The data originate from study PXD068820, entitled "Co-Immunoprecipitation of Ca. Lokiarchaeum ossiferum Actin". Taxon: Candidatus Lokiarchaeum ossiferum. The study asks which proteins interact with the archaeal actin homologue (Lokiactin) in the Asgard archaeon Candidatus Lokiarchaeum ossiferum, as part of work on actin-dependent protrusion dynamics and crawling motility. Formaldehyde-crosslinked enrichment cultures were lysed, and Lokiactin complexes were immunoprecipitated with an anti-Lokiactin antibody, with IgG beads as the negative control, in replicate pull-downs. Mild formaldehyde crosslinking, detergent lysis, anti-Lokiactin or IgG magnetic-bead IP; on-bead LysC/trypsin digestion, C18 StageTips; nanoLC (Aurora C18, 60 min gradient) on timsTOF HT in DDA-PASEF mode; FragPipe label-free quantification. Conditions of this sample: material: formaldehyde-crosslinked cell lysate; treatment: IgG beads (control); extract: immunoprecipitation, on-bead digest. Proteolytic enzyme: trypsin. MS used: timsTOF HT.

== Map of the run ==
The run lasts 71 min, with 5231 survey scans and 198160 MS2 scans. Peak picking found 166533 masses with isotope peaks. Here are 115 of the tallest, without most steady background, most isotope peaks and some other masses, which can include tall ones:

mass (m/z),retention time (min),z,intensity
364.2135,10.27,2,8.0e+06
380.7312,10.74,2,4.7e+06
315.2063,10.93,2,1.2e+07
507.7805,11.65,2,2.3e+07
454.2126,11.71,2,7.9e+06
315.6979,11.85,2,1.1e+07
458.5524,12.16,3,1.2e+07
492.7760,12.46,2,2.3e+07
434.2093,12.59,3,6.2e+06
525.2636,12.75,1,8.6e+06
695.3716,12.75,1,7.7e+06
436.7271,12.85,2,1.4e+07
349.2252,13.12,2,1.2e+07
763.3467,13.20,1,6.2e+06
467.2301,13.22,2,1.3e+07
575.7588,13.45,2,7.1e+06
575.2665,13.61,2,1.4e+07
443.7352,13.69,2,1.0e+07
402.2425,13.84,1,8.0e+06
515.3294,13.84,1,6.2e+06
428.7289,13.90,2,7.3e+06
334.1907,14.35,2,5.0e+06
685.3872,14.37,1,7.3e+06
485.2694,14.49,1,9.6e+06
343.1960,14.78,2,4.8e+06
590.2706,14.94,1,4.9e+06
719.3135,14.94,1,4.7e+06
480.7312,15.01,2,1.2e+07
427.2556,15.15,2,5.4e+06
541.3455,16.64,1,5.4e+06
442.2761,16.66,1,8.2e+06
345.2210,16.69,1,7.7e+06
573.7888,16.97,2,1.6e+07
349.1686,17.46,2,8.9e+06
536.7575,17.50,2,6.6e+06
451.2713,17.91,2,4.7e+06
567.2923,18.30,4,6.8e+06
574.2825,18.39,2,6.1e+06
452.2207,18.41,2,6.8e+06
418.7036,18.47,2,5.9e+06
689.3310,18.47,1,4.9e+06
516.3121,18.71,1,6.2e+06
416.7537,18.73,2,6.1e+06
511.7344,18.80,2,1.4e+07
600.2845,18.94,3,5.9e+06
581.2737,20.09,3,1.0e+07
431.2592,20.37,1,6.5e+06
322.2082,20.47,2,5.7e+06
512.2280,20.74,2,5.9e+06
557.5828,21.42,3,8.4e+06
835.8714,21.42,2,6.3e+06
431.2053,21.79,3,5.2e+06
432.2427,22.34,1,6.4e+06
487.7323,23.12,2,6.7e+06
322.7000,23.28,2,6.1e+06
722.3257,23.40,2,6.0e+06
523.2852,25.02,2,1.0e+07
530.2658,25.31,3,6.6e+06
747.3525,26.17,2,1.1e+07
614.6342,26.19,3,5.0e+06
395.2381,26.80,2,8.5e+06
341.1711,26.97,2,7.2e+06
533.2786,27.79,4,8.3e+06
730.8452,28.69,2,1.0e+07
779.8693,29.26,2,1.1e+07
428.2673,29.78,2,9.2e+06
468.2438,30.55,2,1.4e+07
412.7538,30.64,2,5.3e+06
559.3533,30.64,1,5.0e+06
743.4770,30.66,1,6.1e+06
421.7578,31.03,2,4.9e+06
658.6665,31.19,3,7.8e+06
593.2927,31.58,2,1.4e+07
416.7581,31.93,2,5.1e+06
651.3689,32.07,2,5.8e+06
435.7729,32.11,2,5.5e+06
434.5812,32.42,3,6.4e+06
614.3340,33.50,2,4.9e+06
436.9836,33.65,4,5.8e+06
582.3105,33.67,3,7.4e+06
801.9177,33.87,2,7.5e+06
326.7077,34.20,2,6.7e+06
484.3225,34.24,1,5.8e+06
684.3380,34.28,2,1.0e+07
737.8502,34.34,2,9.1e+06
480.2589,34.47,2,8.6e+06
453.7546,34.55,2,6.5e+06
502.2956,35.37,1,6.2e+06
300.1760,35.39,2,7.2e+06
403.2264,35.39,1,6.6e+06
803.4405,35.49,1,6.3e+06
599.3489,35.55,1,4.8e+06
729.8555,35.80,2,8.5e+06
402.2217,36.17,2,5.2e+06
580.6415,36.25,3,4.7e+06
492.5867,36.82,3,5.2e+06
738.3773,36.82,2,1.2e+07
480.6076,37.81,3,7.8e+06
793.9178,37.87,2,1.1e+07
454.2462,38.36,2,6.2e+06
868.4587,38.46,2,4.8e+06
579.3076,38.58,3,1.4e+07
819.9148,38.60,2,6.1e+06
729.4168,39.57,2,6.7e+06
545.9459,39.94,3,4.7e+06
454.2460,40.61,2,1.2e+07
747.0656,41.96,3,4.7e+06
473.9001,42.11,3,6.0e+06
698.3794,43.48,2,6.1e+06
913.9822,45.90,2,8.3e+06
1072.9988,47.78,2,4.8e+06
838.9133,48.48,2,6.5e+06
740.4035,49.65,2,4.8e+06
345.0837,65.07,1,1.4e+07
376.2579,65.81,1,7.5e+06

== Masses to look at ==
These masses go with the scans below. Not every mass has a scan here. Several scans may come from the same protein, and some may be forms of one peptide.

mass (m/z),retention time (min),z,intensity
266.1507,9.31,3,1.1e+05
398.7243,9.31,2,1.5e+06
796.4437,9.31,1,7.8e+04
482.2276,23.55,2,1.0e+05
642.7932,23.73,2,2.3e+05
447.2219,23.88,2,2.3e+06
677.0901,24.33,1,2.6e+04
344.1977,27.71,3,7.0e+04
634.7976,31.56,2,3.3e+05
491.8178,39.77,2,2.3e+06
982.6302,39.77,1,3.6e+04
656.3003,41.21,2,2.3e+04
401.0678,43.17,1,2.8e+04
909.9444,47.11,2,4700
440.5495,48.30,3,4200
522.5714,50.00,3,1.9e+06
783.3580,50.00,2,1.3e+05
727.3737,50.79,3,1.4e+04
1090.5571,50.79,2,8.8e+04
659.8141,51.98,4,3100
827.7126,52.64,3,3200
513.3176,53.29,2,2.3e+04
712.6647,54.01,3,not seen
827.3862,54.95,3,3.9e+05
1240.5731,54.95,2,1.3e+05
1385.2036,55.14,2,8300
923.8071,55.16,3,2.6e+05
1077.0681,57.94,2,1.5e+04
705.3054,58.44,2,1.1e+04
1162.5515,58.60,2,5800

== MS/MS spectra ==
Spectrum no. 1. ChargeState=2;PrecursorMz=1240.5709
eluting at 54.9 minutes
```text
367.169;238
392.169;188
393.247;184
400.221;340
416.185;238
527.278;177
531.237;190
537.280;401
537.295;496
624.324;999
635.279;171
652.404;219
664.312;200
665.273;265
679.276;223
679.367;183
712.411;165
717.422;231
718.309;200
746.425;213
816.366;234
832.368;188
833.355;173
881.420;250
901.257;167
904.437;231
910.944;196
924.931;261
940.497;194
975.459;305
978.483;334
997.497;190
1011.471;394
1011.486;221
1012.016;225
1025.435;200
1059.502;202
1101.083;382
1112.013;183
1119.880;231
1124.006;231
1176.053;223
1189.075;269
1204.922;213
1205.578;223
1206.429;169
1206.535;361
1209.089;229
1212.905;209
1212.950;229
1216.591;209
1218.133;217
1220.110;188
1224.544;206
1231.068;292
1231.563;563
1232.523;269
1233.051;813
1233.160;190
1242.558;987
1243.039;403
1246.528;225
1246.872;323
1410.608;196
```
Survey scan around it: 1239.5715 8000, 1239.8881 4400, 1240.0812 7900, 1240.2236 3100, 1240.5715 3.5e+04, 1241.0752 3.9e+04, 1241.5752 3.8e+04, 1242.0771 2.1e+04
Matched peaks:
ion	m/z
y4	537.295
y5	624.324
y14++	881.420
y16++	975.459
b8	832.368
y8-NH3	997.497
y13-NH3++	816.366
y18-H2O++	1059.502
precursor-H2O++	1231.563
Best hit: IAC[Carbamidomethyl]DAMGINEDIYNYLSHPQR
Estimated probability: 90%

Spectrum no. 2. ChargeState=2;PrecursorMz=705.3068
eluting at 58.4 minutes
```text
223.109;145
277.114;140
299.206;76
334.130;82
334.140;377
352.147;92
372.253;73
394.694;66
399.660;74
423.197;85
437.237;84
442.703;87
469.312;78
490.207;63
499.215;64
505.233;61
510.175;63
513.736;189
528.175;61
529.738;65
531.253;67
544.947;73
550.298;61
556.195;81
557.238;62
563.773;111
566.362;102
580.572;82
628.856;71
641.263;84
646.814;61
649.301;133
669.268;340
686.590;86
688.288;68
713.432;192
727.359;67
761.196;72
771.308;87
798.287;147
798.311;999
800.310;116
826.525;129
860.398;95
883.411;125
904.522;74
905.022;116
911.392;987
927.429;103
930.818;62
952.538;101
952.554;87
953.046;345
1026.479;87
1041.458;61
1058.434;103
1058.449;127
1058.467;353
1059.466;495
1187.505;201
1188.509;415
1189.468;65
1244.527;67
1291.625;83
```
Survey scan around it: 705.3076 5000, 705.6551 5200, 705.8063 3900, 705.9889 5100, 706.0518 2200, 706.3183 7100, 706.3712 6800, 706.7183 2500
Matched peaks:
ion	m/z
y2	223.109
y3	352.147
y4	499.215
b6	669.268
b7	798.311
b7++	399.660
b8	911.392
b9	1058.467
b9++	529.738
b10	1187.505
b11	1244.527
y3-H2O	334.140
DGHL internal	423.197
Best hit: MDDGHLEIFEGF
Estimated probability: 99%

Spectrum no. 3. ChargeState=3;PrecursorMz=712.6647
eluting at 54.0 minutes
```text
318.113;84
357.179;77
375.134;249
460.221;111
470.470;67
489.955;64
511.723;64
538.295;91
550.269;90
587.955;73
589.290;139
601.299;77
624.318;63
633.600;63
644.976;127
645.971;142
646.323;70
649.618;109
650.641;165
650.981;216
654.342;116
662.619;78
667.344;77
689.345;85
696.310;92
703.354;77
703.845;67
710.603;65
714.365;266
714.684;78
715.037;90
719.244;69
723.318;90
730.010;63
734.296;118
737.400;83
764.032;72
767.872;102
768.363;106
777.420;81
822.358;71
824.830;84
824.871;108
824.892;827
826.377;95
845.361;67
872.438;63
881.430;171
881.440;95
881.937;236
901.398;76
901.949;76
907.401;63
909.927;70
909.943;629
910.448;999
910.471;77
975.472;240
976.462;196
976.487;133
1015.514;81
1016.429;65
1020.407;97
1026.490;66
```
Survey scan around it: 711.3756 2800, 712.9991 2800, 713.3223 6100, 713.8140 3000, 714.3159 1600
Against scan 1, the neutral mass is about 344.15 Da lighter. The peaks in common include that scan's y5, y14++ and y16++.
Matched peaks:
ion	m/z
y5	624.318
y6	737.400
y9++	589.290
y11++	703.354
y12++	767.872
y13++	824.892
y14++	881.430
y15++	909.943
y16++	975.472
y16+++	650.641
b3	318.113
b4	375.134
y14-H2O++	872.438
INE internal	357.179
y16+++ isotope	650.981
y14++ isotope	881.937
y15++ isotope	910.448
Best hit: DAMGINEDIYNYLSHPQR
Estimated probability: 99%

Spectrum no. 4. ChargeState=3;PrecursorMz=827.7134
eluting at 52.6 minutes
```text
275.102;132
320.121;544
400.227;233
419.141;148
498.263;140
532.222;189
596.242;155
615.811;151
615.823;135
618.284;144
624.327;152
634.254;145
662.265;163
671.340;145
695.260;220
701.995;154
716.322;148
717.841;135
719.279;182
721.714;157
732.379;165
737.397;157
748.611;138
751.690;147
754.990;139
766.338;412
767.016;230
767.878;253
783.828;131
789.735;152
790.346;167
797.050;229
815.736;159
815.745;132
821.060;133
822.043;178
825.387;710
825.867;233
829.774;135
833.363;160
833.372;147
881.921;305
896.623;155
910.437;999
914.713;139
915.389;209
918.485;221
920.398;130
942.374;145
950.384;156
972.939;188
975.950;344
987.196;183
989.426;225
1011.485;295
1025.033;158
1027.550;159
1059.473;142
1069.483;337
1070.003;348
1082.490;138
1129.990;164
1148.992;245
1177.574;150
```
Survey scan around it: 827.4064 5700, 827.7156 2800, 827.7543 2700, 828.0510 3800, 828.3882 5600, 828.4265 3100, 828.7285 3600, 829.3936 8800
Against scan 1, the neutral mass is about 0.99 Da heavier. Shared peaks include scan 1's y5. Moved by the same mass, divided by the ion's charge: scan 1's y14++ to 881.921, y16++ to 975.950.
Matched peaks:
ion	m/z
y3	400.227
y5	624.327
y6	737.397
y9	1177.574
y12++	767.878
y13++	825.387
y14++	881.921
y15++	910.437
y16++	975.950
y17++	1011.485
y19++	1148.992
y19+++	766.338
b6	662.265
b7	719.279
precursor-NH3+++	822.043
Best hit: IAC[Carbamidomethyl]DAMGIN[Deamidated]EDIYNYLSHPQR
Estimated probability: 95%

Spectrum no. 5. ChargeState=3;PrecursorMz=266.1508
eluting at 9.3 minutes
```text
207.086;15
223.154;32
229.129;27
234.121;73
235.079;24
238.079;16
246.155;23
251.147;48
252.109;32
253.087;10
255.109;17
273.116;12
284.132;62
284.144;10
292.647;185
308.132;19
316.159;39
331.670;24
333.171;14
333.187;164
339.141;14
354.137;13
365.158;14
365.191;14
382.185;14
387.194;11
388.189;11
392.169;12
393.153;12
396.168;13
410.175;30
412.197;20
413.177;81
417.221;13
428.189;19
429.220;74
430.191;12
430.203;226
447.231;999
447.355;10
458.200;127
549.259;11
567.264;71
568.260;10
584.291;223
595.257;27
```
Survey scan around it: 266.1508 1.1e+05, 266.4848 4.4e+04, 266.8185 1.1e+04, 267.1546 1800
Matched peaks:
ion	m/z
y2	246.155
y3	333.187
y4	447.231
y5	584.291
y5++	292.647
y2-NH3	229.129
y3-NH3	316.159
y4-H2O	429.220
y4-NH3	430.203
y5-NH3	567.264
y5-NH3++	284.132
LH-CO internal	223.154
LH internal	251.147
HN internal	252.109
NSA-H2O internal	255.109
NSA internal	273.116
HNS internal	339.141
LHN internal	365.191
HNSA internal	410.175
Best hit: VLHNSAR
Estimated probability: 95%

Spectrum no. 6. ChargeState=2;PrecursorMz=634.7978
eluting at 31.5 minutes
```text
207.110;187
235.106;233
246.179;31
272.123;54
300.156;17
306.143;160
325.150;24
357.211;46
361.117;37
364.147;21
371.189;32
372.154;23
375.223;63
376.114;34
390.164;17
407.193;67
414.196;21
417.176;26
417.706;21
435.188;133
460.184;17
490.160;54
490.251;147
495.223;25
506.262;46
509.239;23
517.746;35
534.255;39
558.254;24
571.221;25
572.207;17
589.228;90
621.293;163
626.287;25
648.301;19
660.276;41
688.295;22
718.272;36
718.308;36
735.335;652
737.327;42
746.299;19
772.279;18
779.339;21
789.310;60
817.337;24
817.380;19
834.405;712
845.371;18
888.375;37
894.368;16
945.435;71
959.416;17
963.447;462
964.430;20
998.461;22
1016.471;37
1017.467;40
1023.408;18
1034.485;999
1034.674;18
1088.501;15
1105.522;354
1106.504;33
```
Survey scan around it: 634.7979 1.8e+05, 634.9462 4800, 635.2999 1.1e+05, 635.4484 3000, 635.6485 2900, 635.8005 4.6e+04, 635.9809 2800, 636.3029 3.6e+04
Matched peaks:
ion	m/z
y2	246.179
y3	375.223
y4	490.251
y5	621.293
y6	735.335
y7	834.405
y7++	417.706
y8	963.447
y9	1034.485
y9++	517.746
y10	1105.522
b2	235.106
b3	306.143
b4	435.188
b5	534.255
b6	648.301
b7	779.339
b8	894.368
b9	1023.408
y3-H2O	357.211
y6-NH3	718.308
y7-NH3	817.380
y8-H2O	945.435
y9-H2O	1016.471
y9-NH3	1017.467
y10-NH3	1088.501
b4-H2O	417.176
a2	207.110
a4	407.193
a5	506.262
precursor-NH3++	626.287
AAE internal	272.123
AEV internal	300.156
NMD internal	361.117
AEVN internal	414.196
VNMD internal	460.184
NMDE internal	490.160
Best hit: YAAEVNMDEVK
Estimated probability: 99%

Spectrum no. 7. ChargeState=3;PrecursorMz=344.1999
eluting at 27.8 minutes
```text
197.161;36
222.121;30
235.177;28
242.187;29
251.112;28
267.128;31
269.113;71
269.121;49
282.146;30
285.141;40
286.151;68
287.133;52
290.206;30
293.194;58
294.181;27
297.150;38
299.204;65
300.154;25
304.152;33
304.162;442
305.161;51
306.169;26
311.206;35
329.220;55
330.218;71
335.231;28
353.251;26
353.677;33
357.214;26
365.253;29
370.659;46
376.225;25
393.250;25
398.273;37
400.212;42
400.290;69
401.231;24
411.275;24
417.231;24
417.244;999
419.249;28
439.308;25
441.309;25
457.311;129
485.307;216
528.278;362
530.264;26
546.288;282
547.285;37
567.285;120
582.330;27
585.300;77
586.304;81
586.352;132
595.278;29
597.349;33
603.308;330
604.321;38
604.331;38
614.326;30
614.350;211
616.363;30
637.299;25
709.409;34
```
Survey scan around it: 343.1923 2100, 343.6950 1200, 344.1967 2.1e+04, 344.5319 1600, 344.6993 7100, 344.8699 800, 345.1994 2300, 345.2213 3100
Matched peaks:
ion	m/z
y2	304.162
y3	417.244
y4	546.288
y5	603.308
b2	242.187
b3	329.220
b5	485.307
b6	614.350
y2-H2O	286.151
y2-NH3	287.133
y4-H2O	528.278
y5-H2O	585.300
b3-H2O	311.206
a5	457.311
a6	586.352
GEL-H2O internal	282.146
GEL internal	300.154
LSVG internal	357.214
Best hit: KLSVGELER
Estimated probability: 99%

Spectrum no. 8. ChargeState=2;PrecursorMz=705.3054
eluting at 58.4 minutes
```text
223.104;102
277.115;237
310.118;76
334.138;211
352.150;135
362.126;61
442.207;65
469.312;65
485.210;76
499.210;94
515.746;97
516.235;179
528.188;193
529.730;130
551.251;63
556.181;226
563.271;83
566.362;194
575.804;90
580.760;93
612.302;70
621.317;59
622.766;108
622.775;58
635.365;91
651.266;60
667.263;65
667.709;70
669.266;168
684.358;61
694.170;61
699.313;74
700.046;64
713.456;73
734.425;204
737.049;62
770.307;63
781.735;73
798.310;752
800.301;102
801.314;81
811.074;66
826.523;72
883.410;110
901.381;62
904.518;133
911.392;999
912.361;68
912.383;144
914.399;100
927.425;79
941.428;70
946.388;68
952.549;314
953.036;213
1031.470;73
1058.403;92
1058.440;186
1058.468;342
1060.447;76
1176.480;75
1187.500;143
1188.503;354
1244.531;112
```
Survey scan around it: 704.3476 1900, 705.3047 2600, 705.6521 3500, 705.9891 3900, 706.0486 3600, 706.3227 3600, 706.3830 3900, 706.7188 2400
The same precursor as scan 2 and at about the same time. Recurring here: scan 2's b7, b8, b9, b9++, b10, b11, y2 and y3.
Matched peaks:
ion	m/z
y2	223.104
y3	352.150
y5	612.302
b5	556.181
b6	669.266
b7	798.310
b8	911.392
b9	1058.468
b9++	529.730
b10	1187.500
b11	1244.531
b11++	622.766
y3-H2O	334.138
y9-H2O++	515.746
a5	528.188
a7	770.307
Best hit: MDDGHLEIFEGF
Estimated probability: 99%

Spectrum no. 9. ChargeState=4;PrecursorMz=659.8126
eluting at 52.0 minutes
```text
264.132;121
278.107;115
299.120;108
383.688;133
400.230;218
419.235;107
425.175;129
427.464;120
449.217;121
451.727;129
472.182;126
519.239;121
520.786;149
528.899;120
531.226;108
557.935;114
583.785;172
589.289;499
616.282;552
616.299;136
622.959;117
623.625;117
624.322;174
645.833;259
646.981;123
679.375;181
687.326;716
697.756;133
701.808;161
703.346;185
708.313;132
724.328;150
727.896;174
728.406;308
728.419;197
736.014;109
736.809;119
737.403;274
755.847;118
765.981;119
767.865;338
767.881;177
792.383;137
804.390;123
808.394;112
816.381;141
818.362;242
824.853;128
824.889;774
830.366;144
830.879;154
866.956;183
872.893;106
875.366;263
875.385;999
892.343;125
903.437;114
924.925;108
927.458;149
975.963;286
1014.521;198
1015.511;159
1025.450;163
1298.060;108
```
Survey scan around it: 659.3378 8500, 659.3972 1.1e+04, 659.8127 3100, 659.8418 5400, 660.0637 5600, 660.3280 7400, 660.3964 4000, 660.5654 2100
Relative to scan 3, this peptide measures about 500.25 Da heavier. The peaks in common include that scan's y5, y6, y9++, y11++, y12++ and y13++. Shifted by that mass: that scan's b3 to 818.362 (b7 here), b4 to 875.385 (b8 here).
Matched peaks:
ion	m/z
y3	400.230
y5	624.322
y6	737.403
y8	1014.521
y9++	589.289
y10++	645.833
y11++	703.346
y12++	767.865
y13++	824.889
b5	616.282
b6	687.326
b7	818.362
b8	875.385
y13-NH3++	816.381
Best hit: RIAC[Carbamidomethyl]DAMGINEDIYNYLSHPQR
Estimated probability: 99%

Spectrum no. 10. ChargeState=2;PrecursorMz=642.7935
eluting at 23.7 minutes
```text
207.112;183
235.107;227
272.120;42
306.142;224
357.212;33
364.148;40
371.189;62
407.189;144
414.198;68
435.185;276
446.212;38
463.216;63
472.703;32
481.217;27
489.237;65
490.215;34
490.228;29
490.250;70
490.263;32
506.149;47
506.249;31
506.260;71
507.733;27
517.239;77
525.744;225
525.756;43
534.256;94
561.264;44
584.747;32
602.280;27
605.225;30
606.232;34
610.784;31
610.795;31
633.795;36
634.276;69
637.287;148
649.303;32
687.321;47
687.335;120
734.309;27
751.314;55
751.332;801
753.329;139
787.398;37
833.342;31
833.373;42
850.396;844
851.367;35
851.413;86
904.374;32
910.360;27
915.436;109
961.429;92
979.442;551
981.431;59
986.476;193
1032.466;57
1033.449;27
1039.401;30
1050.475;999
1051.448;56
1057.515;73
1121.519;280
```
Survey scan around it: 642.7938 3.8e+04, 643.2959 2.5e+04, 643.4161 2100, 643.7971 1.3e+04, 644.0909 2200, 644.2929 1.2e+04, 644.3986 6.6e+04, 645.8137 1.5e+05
Compared with scan 6, this peptide measures about 15.99 Da heavier. Recurring here: scan 6's b2, b3, b4, b5 and y4. Shifted by that mass: scan 6's b8 to 910.360, b9 to 1039.401, y5 to 637.287, y6 to 751.332, y7 to 850.396.
Matched peaks:
ion	m/z
y4	490.250
y5	637.287
y6	751.332
y7	850.396
y8	979.442
y8++	490.228
y9	1050.475
y9++	525.744
y10	1121.519
y10++	561.264
b2	235.107
b3	306.142
b4	435.185
b5	534.256
b8	910.360
b9	1039.401
y3-H2O	357.212
y6-CH4SO	687.335
y6-NH3	734.309
y7-NH3	833.373
y8-CH4SO	915.436
y8-H2O	961.429
y8-H2O++	481.217
y9-CH4SO	986.476
y9-H2O	1032.466
y9-NH3	1033.449
y10-CH4SO	1057.515
a2	207.112
a5	506.260
precursor-CH4SO++	610.795
precursor-H2O++	633.795
precursor-NH3++	634.276
AEVN internal	414.198
Best hit: YAAEVNM[Oxidation]DEVK
Estimated probability: 99%

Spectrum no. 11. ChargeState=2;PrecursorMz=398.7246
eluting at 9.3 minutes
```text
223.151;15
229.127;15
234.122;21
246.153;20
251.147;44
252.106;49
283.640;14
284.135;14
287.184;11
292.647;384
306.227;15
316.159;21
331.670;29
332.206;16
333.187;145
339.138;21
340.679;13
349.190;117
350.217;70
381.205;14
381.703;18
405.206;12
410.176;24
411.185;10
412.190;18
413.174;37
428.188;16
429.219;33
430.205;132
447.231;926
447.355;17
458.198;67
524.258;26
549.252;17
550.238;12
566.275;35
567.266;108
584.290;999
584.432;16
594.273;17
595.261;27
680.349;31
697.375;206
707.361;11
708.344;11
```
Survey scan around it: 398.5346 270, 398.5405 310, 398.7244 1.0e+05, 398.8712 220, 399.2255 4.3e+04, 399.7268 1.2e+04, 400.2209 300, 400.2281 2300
The same neutral mass as scan 5, in a different charge state and at about the same time. Recurring here: that scan's y2, y3, y4, y5 and y5++.
Matched peaks:
ion	m/z
y2	246.153
y3	333.187
y4	447.231
y5	584.290
y5++	292.647
y6	697.375
y6++	349.190
b3	350.217
y2-NH3	229.127
y3-NH3	316.159
y4-H2O	429.219
y4-NH3	430.205
y5-H2O	566.275
y5-NH3	567.266
y5-H2O++	283.640
y5-NH3++	284.135
y6-NH3	680.349
y6-NH3++	340.679
b3-H2O	332.206
HN internal	252.106
HNS internal	339.138
HNSA internal	410.176
Best hit: VLHNSAR
Estimated probability: 99%

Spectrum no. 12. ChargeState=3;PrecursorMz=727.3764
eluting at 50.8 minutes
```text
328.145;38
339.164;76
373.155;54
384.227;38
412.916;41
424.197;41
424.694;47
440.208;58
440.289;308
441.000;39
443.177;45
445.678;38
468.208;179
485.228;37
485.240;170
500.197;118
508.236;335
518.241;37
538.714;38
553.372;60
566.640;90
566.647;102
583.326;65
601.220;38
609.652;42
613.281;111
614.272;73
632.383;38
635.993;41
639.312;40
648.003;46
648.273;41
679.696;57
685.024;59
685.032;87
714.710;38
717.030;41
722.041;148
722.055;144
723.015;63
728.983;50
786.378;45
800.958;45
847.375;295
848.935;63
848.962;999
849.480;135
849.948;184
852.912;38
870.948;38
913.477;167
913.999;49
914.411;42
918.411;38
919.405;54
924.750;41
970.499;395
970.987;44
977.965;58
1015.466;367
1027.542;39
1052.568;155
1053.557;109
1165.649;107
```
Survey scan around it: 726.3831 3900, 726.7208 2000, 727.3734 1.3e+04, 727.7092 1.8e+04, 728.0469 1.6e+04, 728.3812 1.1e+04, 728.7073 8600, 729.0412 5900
Matched peaks:
ion	m/z
y8	847.375
y9	918.411
y10	1015.466
y10++	508.236
b4	440.289
b5	553.372
b10	1052.568
b11	1165.649
y12-H2O++	613.281
NVIG internal	384.227
PETD internal	443.177
Best hit: IINVIGPETDIPAPDMNTGGR
Estimated probability: 90%

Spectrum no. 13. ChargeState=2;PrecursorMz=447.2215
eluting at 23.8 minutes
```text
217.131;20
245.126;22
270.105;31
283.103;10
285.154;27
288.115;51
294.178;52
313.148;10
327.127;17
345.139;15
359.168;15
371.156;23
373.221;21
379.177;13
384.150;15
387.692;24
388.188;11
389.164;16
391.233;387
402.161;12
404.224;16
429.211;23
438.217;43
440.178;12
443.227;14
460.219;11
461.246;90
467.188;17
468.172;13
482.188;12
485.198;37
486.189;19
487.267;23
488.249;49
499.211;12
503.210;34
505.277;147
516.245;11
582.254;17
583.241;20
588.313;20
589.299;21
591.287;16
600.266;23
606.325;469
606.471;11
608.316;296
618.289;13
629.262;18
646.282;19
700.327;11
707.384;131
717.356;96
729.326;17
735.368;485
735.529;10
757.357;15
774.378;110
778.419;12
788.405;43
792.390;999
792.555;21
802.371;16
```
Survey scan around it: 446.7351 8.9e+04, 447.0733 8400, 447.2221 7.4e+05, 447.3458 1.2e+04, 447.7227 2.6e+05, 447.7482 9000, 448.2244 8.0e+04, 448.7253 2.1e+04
Matched peaks:
ion	m/z
y2	294.178
y3	391.233
y4	505.277
y5	606.325
y6	735.368
y7	792.390
b3	288.115
b4	389.164
b5	503.210
b6	600.266
y3-H2O	373.221
y4-H2O	487.267
y4-NH3	488.249
y5-H2O	588.313
y5-NH3	589.299
y6-H2O	717.356
y7-H2O	774.378
y7-H2O++	387.692
y7-NH3++	388.188
b3-H2O	270.105
b4-H2O	371.156
b5-H2O	485.198
b5-NH3	486.189
b6-H2O	582.254
b6-NH3	583.241
b7-H2O	729.326
precursor-H2O++	438.217
TNP internal	313.148
ETN-H2O internal	327.127
ETN internal	345.139
GETN internal	402.161
TNPF internal	460.219
Best hit: TGETNPFK
Estimated probability: 99%

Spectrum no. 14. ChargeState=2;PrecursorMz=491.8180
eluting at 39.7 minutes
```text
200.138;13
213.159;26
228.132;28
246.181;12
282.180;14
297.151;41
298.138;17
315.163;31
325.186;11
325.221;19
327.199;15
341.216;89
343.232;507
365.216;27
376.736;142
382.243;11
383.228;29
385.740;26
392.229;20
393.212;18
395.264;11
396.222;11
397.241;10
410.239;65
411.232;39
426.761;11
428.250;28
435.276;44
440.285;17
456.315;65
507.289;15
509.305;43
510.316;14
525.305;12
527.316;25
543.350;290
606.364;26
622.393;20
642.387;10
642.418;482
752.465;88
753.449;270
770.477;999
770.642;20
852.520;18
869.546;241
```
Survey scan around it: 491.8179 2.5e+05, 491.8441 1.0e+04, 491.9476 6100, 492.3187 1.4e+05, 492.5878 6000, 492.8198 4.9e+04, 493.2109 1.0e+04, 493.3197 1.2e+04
Matched peaks:
ion	m/z
y2	246.181
y3	343.232
y4	456.315
y5	543.350
y6	642.418
y7	770.477
y7++	385.740
y8	869.546
y8++	435.276
b2	213.159
b3	341.216
b4	440.285
b5	527.316
y3-H2O	325.221
y7-H2O	752.465
y7-NH3	753.449
y7-H2O++	376.736
y8-NH3	852.520
y8-NH3++	426.761
b5-H2O	509.305
b6-H2O	622.393
VQ-CO internal	200.138
VQ internal	228.132
QVS internal	315.163
VQV internal	327.199
VSIP internal	397.241
QVSI internal	428.250
Best hit: IVQVSIPVK
Estimated probability: 99%

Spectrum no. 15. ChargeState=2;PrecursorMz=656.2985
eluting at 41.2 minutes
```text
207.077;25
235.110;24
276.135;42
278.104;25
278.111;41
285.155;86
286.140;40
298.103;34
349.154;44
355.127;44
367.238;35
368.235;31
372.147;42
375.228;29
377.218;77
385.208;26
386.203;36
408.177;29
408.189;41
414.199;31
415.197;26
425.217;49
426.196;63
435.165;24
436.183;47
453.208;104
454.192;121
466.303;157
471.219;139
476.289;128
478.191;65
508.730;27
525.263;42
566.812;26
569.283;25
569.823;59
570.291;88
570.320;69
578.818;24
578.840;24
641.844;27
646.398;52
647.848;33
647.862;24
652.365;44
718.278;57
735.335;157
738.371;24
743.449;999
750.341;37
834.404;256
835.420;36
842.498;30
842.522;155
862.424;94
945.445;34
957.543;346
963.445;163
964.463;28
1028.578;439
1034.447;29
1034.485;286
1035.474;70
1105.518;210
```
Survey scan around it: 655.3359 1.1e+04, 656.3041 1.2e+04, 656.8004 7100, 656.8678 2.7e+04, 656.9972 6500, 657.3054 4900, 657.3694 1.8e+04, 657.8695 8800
Against scan 6, the neutral mass is about 43.00 Da heavier. The peaks in common include scan 6's y3, y6, y7, y8, y9 and y10. Moved by the same mass: that scan's b2 to 278.111, b3 to 349.154, b4 to 478.191.
Matched peaks:
ion	m/z
y3	375.228
y6	735.335
y7	834.404
y8	963.445
y9	1034.485
y10	1105.518
b1	207.077
b2	278.111
b3	349.154
b4	478.191
y8-H2O	945.445
AEVN internal	414.199
Best hit: [Carbamyl]-YAAEVNMDEVK
Estimated probability: 90%

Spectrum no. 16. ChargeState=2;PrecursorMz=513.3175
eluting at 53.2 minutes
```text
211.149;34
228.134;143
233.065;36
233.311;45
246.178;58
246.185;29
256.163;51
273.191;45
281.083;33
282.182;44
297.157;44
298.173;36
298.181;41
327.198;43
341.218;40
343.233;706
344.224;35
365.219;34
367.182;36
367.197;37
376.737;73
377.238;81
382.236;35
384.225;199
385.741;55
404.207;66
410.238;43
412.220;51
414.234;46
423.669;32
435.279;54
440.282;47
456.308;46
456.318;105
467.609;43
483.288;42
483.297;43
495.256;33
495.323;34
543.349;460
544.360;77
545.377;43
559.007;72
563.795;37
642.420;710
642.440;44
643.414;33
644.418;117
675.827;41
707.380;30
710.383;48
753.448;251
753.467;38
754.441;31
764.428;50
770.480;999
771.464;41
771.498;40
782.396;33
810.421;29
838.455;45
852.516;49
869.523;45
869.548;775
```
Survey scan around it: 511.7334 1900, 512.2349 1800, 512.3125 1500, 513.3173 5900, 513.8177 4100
Compared with scan 14, this peptide measures about 43.00 Da heavier. The peaks in common include scan 14's y3, y4, y5, y6, y7, y7++, y8 and y8++. Moved by the same mass: that scan's b2 to 256.163, b3 to 384.225, b4 to 483.288.
Matched peaks:
ion	m/z
y2	246.178
y3	343.233
y4	456.318
y5	543.349
y6	642.420
y7	770.480
y7++	385.741
y8	869.548
y8++	435.279
b2	256.163
b3	384.225
b4	483.288
y7-NH3	753.448
y7-H2O++	376.737
y8-NH3	852.516
b3-NH3	367.197
VQ internal	228.134
VQVS internal	414.234
Best hit: [Carbamyl]-IVQVSIPVK
Estimated probability: 85%

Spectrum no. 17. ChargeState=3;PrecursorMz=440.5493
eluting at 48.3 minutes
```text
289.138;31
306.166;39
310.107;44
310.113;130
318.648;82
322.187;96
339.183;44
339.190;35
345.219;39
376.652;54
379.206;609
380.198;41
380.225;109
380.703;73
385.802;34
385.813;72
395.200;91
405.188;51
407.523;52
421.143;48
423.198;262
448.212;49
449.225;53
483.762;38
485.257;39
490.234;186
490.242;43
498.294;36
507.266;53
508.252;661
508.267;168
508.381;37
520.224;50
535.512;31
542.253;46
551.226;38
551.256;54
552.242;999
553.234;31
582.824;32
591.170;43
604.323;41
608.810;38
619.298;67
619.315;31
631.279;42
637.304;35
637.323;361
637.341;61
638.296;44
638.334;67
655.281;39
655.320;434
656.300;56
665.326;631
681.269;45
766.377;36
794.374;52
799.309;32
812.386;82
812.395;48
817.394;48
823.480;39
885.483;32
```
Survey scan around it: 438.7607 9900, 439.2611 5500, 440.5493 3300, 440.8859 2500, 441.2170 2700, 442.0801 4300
Matched peaks:
ion	m/z
y2	322.187
y3	379.206
y4	508.252
y5	655.320
y7++	449.225
b3	310.113
b4	423.198
b5	552.242
b6	665.326
b7	812.395
y4-H2O	490.242
y5-H2O	637.304
y5-NH3	638.296
b4-H2O	405.188
b7-H2O	794.374
a4	395.200
Best hit: DGHLEIFEGFR
Estimated probability: 99%

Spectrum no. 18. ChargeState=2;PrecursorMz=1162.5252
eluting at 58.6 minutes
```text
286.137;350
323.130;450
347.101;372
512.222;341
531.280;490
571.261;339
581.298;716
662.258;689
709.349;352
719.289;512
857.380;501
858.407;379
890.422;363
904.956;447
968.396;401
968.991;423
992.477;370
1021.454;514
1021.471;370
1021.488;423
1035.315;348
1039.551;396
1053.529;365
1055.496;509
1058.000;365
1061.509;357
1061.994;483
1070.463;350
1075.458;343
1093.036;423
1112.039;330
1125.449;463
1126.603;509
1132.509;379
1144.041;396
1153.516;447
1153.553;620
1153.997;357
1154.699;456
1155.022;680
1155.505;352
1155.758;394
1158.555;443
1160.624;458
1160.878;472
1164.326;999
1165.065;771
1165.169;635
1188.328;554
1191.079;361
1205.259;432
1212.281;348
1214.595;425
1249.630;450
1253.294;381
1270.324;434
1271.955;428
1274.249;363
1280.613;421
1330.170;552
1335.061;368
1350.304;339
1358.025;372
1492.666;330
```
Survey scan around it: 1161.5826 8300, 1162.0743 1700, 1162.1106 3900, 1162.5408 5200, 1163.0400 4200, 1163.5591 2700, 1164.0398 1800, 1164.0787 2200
Against scan 4, this peptide measures about 157.08 Da lighter. The peaks in common include scan 4's b6 and b7. Shifted by that mass, divided by the ion's charge: scan 4's y19++ to 1070.463 (y18++ here).
Matched peaks:
ion	m/z
y5	581.298
y7	858.407
y8	1021.471
y12	1492.666
y18++	1070.463
b6	662.258
b7	719.289
b10	1075.458
precursor-H2O++	1153.516
precursor-NH3++	1153.997
Best hit: IAC[Carbamidomethyl]DAMGINEDIYNYLSHPQ
Estimated probability: 85%

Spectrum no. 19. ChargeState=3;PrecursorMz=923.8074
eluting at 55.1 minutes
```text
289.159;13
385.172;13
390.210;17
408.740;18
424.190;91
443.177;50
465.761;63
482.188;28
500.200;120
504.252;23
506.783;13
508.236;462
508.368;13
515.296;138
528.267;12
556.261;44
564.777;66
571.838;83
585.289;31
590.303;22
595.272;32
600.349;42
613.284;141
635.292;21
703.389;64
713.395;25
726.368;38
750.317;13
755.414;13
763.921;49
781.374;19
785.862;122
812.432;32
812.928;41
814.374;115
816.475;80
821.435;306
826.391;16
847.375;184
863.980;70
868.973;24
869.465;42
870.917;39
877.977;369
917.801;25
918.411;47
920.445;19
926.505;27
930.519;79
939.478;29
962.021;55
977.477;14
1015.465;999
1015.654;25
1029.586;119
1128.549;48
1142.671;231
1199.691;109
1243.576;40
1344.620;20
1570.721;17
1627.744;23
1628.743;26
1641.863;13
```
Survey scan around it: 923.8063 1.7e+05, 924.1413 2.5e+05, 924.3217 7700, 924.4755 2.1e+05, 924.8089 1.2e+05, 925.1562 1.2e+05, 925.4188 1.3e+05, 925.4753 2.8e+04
Relative to scan 12, the neutral mass is about 589.29 Da heavier. Shared peaks include scan 12's y8, y9, y10 and y10++. Shifted by that mass: that scan's b4 to 1029.586 (b9 here), b5 to 1142.671 (b10 here), b10 to 1641.863 (b15 here).
Matched peaks:
ion	m/z
y3	289.159
y4	390.210
y5	504.252
y6	635.292
y7	750.317
y8	847.375
y8++	424.190
y9	918.411
y10	1015.465
y10++	508.236
y11	1128.549
y11++	564.777
y12	1243.576
y13	1344.620
y15	1570.721
y15++	785.862
y16	1627.744
y16++	814.374
y17++	870.917
y18++	920.445
y19++	977.477
b5	590.303
b6	703.389
b7	816.475
b7++	408.740
b8	930.519
b8++	465.761
b9	1029.586
b9++	515.296
b10	1142.671
b10++	571.838
b11	1199.691
b11++	600.349
b13++	713.395
b14++	763.921
b15	1641.863
b15++	821.435
b16++	877.977
b17++	926.505
b18++	962.021
y11-NH3++	556.261
y12-H2O++	613.284
b9-NH3++	506.783
b14-NH3++	755.414
b15-H2O++	812.432
b15-NH3++	812.928
b16-H2O++	868.973
b16-NH3++	869.465
precursor-H2O+++	917.801
GPET internal	385.172
PETD internal	443.177
y16 isotope	1628.743
Best hit: RFTANIINVIGPETDIPAPDMNTGGR
Estimated probability: 99%

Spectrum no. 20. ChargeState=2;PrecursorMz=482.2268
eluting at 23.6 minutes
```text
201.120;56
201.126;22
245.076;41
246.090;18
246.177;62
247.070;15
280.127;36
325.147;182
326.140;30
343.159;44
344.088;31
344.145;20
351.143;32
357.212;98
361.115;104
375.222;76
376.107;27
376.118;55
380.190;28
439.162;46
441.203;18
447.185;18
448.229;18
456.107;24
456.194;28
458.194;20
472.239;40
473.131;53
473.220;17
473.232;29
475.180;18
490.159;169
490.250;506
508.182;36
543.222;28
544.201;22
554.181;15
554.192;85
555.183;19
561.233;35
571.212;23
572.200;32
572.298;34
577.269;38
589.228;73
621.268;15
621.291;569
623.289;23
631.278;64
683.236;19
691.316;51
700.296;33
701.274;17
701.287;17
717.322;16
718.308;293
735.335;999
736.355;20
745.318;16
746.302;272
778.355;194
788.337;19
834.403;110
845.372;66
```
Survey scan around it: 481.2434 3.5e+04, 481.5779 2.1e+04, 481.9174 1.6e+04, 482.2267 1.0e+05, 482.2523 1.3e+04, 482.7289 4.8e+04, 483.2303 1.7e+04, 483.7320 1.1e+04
Against scan 6, this peptide measures about 305.14 Da lighter. The peaks in common include scan 6's y2, y3, y4, y5, y6 and y7. Moved by the same mass: that scan's b6 to 343.159 (b3 here), b8 to 589.228 (b5 here).
Matched peaks:
ion	m/z
y2	246.177
y3	375.222
y4	490.250
y5	621.291
y6	735.335
y7	834.403
b3	343.159
b5	589.228
y3-H2O	357.212
y4-H2O	472.239
y6-H2O	717.322
y6-NH3	718.308
b3-H2O	325.147
b4-H2O	456.194
b5-H2O	571.212
b5-NH3	572.200
a2	201.120
a5	561.233
precursor-H2O++	473.220
DE internal	245.076
NM internal	246.090
DEV internal	344.145
NMD internal	361.115
MDE internal	376.118
NMDE internal	490.159
Best hit: EVNMDEVK
Estimated probability: 99%

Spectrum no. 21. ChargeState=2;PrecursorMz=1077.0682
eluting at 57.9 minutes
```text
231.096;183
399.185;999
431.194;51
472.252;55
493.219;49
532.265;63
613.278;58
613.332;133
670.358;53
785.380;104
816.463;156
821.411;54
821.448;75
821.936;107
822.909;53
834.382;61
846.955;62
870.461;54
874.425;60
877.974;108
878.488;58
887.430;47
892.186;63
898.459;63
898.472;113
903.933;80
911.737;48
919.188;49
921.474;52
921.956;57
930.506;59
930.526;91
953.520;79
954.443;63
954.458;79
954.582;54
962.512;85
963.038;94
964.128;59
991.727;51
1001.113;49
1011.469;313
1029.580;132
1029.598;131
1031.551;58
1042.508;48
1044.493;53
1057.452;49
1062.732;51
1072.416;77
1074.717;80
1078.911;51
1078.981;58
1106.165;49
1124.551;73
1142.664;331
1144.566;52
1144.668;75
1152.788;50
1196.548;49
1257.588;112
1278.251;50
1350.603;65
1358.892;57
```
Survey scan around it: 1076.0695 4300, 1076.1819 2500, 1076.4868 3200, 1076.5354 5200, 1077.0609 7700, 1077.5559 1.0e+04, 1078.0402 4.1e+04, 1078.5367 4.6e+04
Against scan 19, the neutral mass is about 616.28 Da lighter. Recurring here: that scan's b7, b8, b9, b10, b15++ and b16++. Moved by the same mass: scan 19's y8 to 231.096 (y2 here), y10 to 399.185 (y4 here), y15 to 954.443 (y9 here), y16 to 1011.469 (y10 here).
Matched peaks:
ion	m/z
y2	231.096
y4	399.185
y9	954.443
y10	1011.469
y11	1124.551
b7	816.463
b8	930.506
b9	1029.580
b10	1142.664
b15++	821.448
b16++	877.974
b18-NH3++	953.520
Best hit: RFTANIINVIGPETDIPAPD
Estimated probability: 90%

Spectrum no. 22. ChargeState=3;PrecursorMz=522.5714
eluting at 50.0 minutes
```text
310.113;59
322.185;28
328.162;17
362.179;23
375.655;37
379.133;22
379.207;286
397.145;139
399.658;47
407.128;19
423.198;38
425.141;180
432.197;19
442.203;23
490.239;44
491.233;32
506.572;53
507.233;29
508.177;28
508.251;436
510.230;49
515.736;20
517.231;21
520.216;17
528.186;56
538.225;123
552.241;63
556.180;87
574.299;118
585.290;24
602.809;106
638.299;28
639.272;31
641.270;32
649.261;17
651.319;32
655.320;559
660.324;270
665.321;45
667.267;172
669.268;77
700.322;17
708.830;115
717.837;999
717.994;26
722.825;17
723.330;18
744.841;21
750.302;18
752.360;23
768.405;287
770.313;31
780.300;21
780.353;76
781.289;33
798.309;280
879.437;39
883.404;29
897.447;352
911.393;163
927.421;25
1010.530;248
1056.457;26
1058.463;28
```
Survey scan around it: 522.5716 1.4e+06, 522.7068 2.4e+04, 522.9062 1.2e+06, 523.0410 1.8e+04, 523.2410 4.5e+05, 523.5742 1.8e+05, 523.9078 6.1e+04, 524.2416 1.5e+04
Against scan 2, the neutral mass is about 156.09 Da heavier. Shared peaks include that scan's b6, b7, b7++, b8 and b9. Shifted by that mass: scan 2's y2 to 379.207 (y3 here), y3 to 508.251 (y4 here), y4 to 655.320 (y5 here).
Matched peaks:
ion	m/z
y2	322.185
y3	379.207
y4	508.251
y5	655.320
y5++	328.162
y6	768.405
y7	897.447
y8	1010.530
y9++	574.299
y10++	602.809
y11++	660.324
y12++	717.837
b5	556.180
b6	669.268
b7	798.309
b7++	399.658
b8	911.393
b9	1058.463
y3-NH3	362.179
y4-H2O	490.239
y5-NH3	638.299
y7-H2O	879.437
y11-H2O++	651.319
y12-H2O++	708.830
b7-H2O	780.300
a5	528.186
a6	641.270
a7	770.313
a8	883.404
DGH internal	310.113
DGHL internal	423.198
DDGH internal	425.141
Best hit: MDDGHLEIFEGFR
Estimated probability: 99%

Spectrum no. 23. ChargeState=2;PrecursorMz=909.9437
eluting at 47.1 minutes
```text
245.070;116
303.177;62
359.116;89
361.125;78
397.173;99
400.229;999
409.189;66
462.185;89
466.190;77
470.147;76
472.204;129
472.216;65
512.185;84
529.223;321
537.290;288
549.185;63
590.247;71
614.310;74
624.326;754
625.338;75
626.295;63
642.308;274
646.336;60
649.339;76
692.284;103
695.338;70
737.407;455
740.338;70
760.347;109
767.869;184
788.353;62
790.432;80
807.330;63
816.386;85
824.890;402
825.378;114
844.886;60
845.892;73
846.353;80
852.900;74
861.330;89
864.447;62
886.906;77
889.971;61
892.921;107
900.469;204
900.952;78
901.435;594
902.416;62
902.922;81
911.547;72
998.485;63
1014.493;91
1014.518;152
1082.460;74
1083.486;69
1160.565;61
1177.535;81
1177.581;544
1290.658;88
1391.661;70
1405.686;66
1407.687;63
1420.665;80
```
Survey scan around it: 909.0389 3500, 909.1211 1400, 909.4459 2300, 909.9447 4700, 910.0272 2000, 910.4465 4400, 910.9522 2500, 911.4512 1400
Relative to scan 3, the neutral mass is about 317.10 Da lighter. The peaks in common include that scan's y5, y6, y12++ and y13++.
Matched peaks:
ion	m/z
y2	303.177
y3	400.229
y4	537.290
y5	624.326
y6	737.407
y7	900.469
y8	1014.518
y9	1177.581
y10	1290.658
y11	1405.686
y12++	767.869
y13++	824.890
b5	529.223
b6	642.308
y13-NH3++	816.386
b4-NH3	397.173
b7-NH3	788.353
a6	614.310
precursor-NH3++	901.435
INED internal	472.204
Best hit: GINEDIYNYLSHPQR
Estimated probability: 99%

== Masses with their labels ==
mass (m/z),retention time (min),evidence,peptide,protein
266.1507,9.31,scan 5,VLHNSAR,Glutamate dehydrogenase (A0ABY6HZ48)
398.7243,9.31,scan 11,VLHNSAR,Glutamate dehydrogenase (A0ABY6HZ48)
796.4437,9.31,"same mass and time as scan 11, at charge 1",VLHNSAR,Glutamate dehydrogenase (A0ABY6HZ48)
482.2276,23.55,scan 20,EVNMDEVK,Glutamate dehydrogenase (A0ABY6HZ48)
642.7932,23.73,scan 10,YAAEVNM[Oxidation]DEVK,Glutamate dehydrogenase (A0ABY6HZ48)
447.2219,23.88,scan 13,TGETNPFK,Glutamate dehydrogenase (A0ABY6HZ48)
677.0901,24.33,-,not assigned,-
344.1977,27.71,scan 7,KLSVGELER,Glutamate dehydrogenase (A0ABY6HZ48)
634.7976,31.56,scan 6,YAAEVNMDEVK,Glutamate dehydrogenase (A0ABY6HZ48)
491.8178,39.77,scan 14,IVQVSIPVK,Glutamate dehydrogenase (A0ABY6HZ48)
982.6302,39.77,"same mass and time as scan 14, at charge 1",IVQVSIPVK,Glutamate dehydrogenase (A0ABY6HZ48)
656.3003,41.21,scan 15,[Carbamyl]-YAAEVNMDEVK,Glutamate dehydrogenase (A0ABY6HZ48)
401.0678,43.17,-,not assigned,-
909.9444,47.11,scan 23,GINEDIYNYLSHPQR,Glutamate dehydrogenase (A0ABY6HZ48)
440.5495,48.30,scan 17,DGHLEIFEGFR,Glutamate dehydrogenase (A0ABY6HZ48)
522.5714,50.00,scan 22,MDDGHLEIFEGFR,Glutamate dehydrogenase (A0ABY6HZ48)
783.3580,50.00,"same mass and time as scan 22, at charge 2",MDDGHLEIFEGFR,Glutamate dehydrogenase (A0ABY6HZ48)
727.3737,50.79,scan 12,IINVIGPETDIPAPDMNTGGR,Glutamate dehydrogenase (A0ABY6HZ48)
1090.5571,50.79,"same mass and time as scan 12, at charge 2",IINVIGPETDIPAPDMNTGGR,Glutamate dehydrogenase (A0ABY6HZ48)
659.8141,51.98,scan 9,RIAC[Carbamidomethyl]DAMGINEDIYNYLSHPQR,Glutamate dehydrogenase (A0ABY6HZ48)
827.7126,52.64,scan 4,IAC[Carbamidomethyl]DAMGIN[Deamidated]EDIYNYLSHPQR,Glutamate dehydrogenase (A0ABY6HZ48)
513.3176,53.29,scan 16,[Carbamyl]-IVQVSIPVK,Glutamate dehydrogenase (A0ABY6HZ48)
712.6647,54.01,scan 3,DAMGINEDIYNYLSHPQR,Glutamate dehydrogenase (A0ABY6HZ48)
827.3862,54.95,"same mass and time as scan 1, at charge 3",IAC[Carbamidomethyl]DAMGINEDIYNYLSHPQR,Glutamate dehydrogenase (A0ABY6HZ48)
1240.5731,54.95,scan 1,IAC[Carbamidomethyl]DAMGINEDIYNYLSHPQR,Glutamate dehydrogenase (A0ABY6HZ48)
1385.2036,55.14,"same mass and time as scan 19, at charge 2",RFTANIINVIGPETDIPAPDMNTGGR,Glutamate dehydrogenase (A0ABY6HZ48)
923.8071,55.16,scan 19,RFTANIINVIGPETDIPAPDMNTGGR,Glutamate dehydrogenase (A0ABY6HZ48)
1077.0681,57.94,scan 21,RFTANIINVIGPETDIPAPD,Glutamate dehydrogenase (A0ABY6HZ48)
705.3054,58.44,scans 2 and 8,MDDGHLEIFEGF,Glutamate dehydrogenase (A0ABY6HZ48)
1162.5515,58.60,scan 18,IAC[Carbamidomethyl]DAMGINEDIYNYLSHPQ,Glutamate dehydrogenase (A0ABY6HZ48)

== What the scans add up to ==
- Scans 1, 2, 3, 4, 5, 6, 7, 8, 9, 10, 11, 12, 13, 14, 15, 16, 17, 18, 19, 20, 21, 22 and 23: 17 peptides of Glutamate dehydrogenase (NEF87_004432, A0ABY6HZ48). These scans cover residues 2-9, 16-66, 75-85, 115-123 and 127-152 of its 418 residues.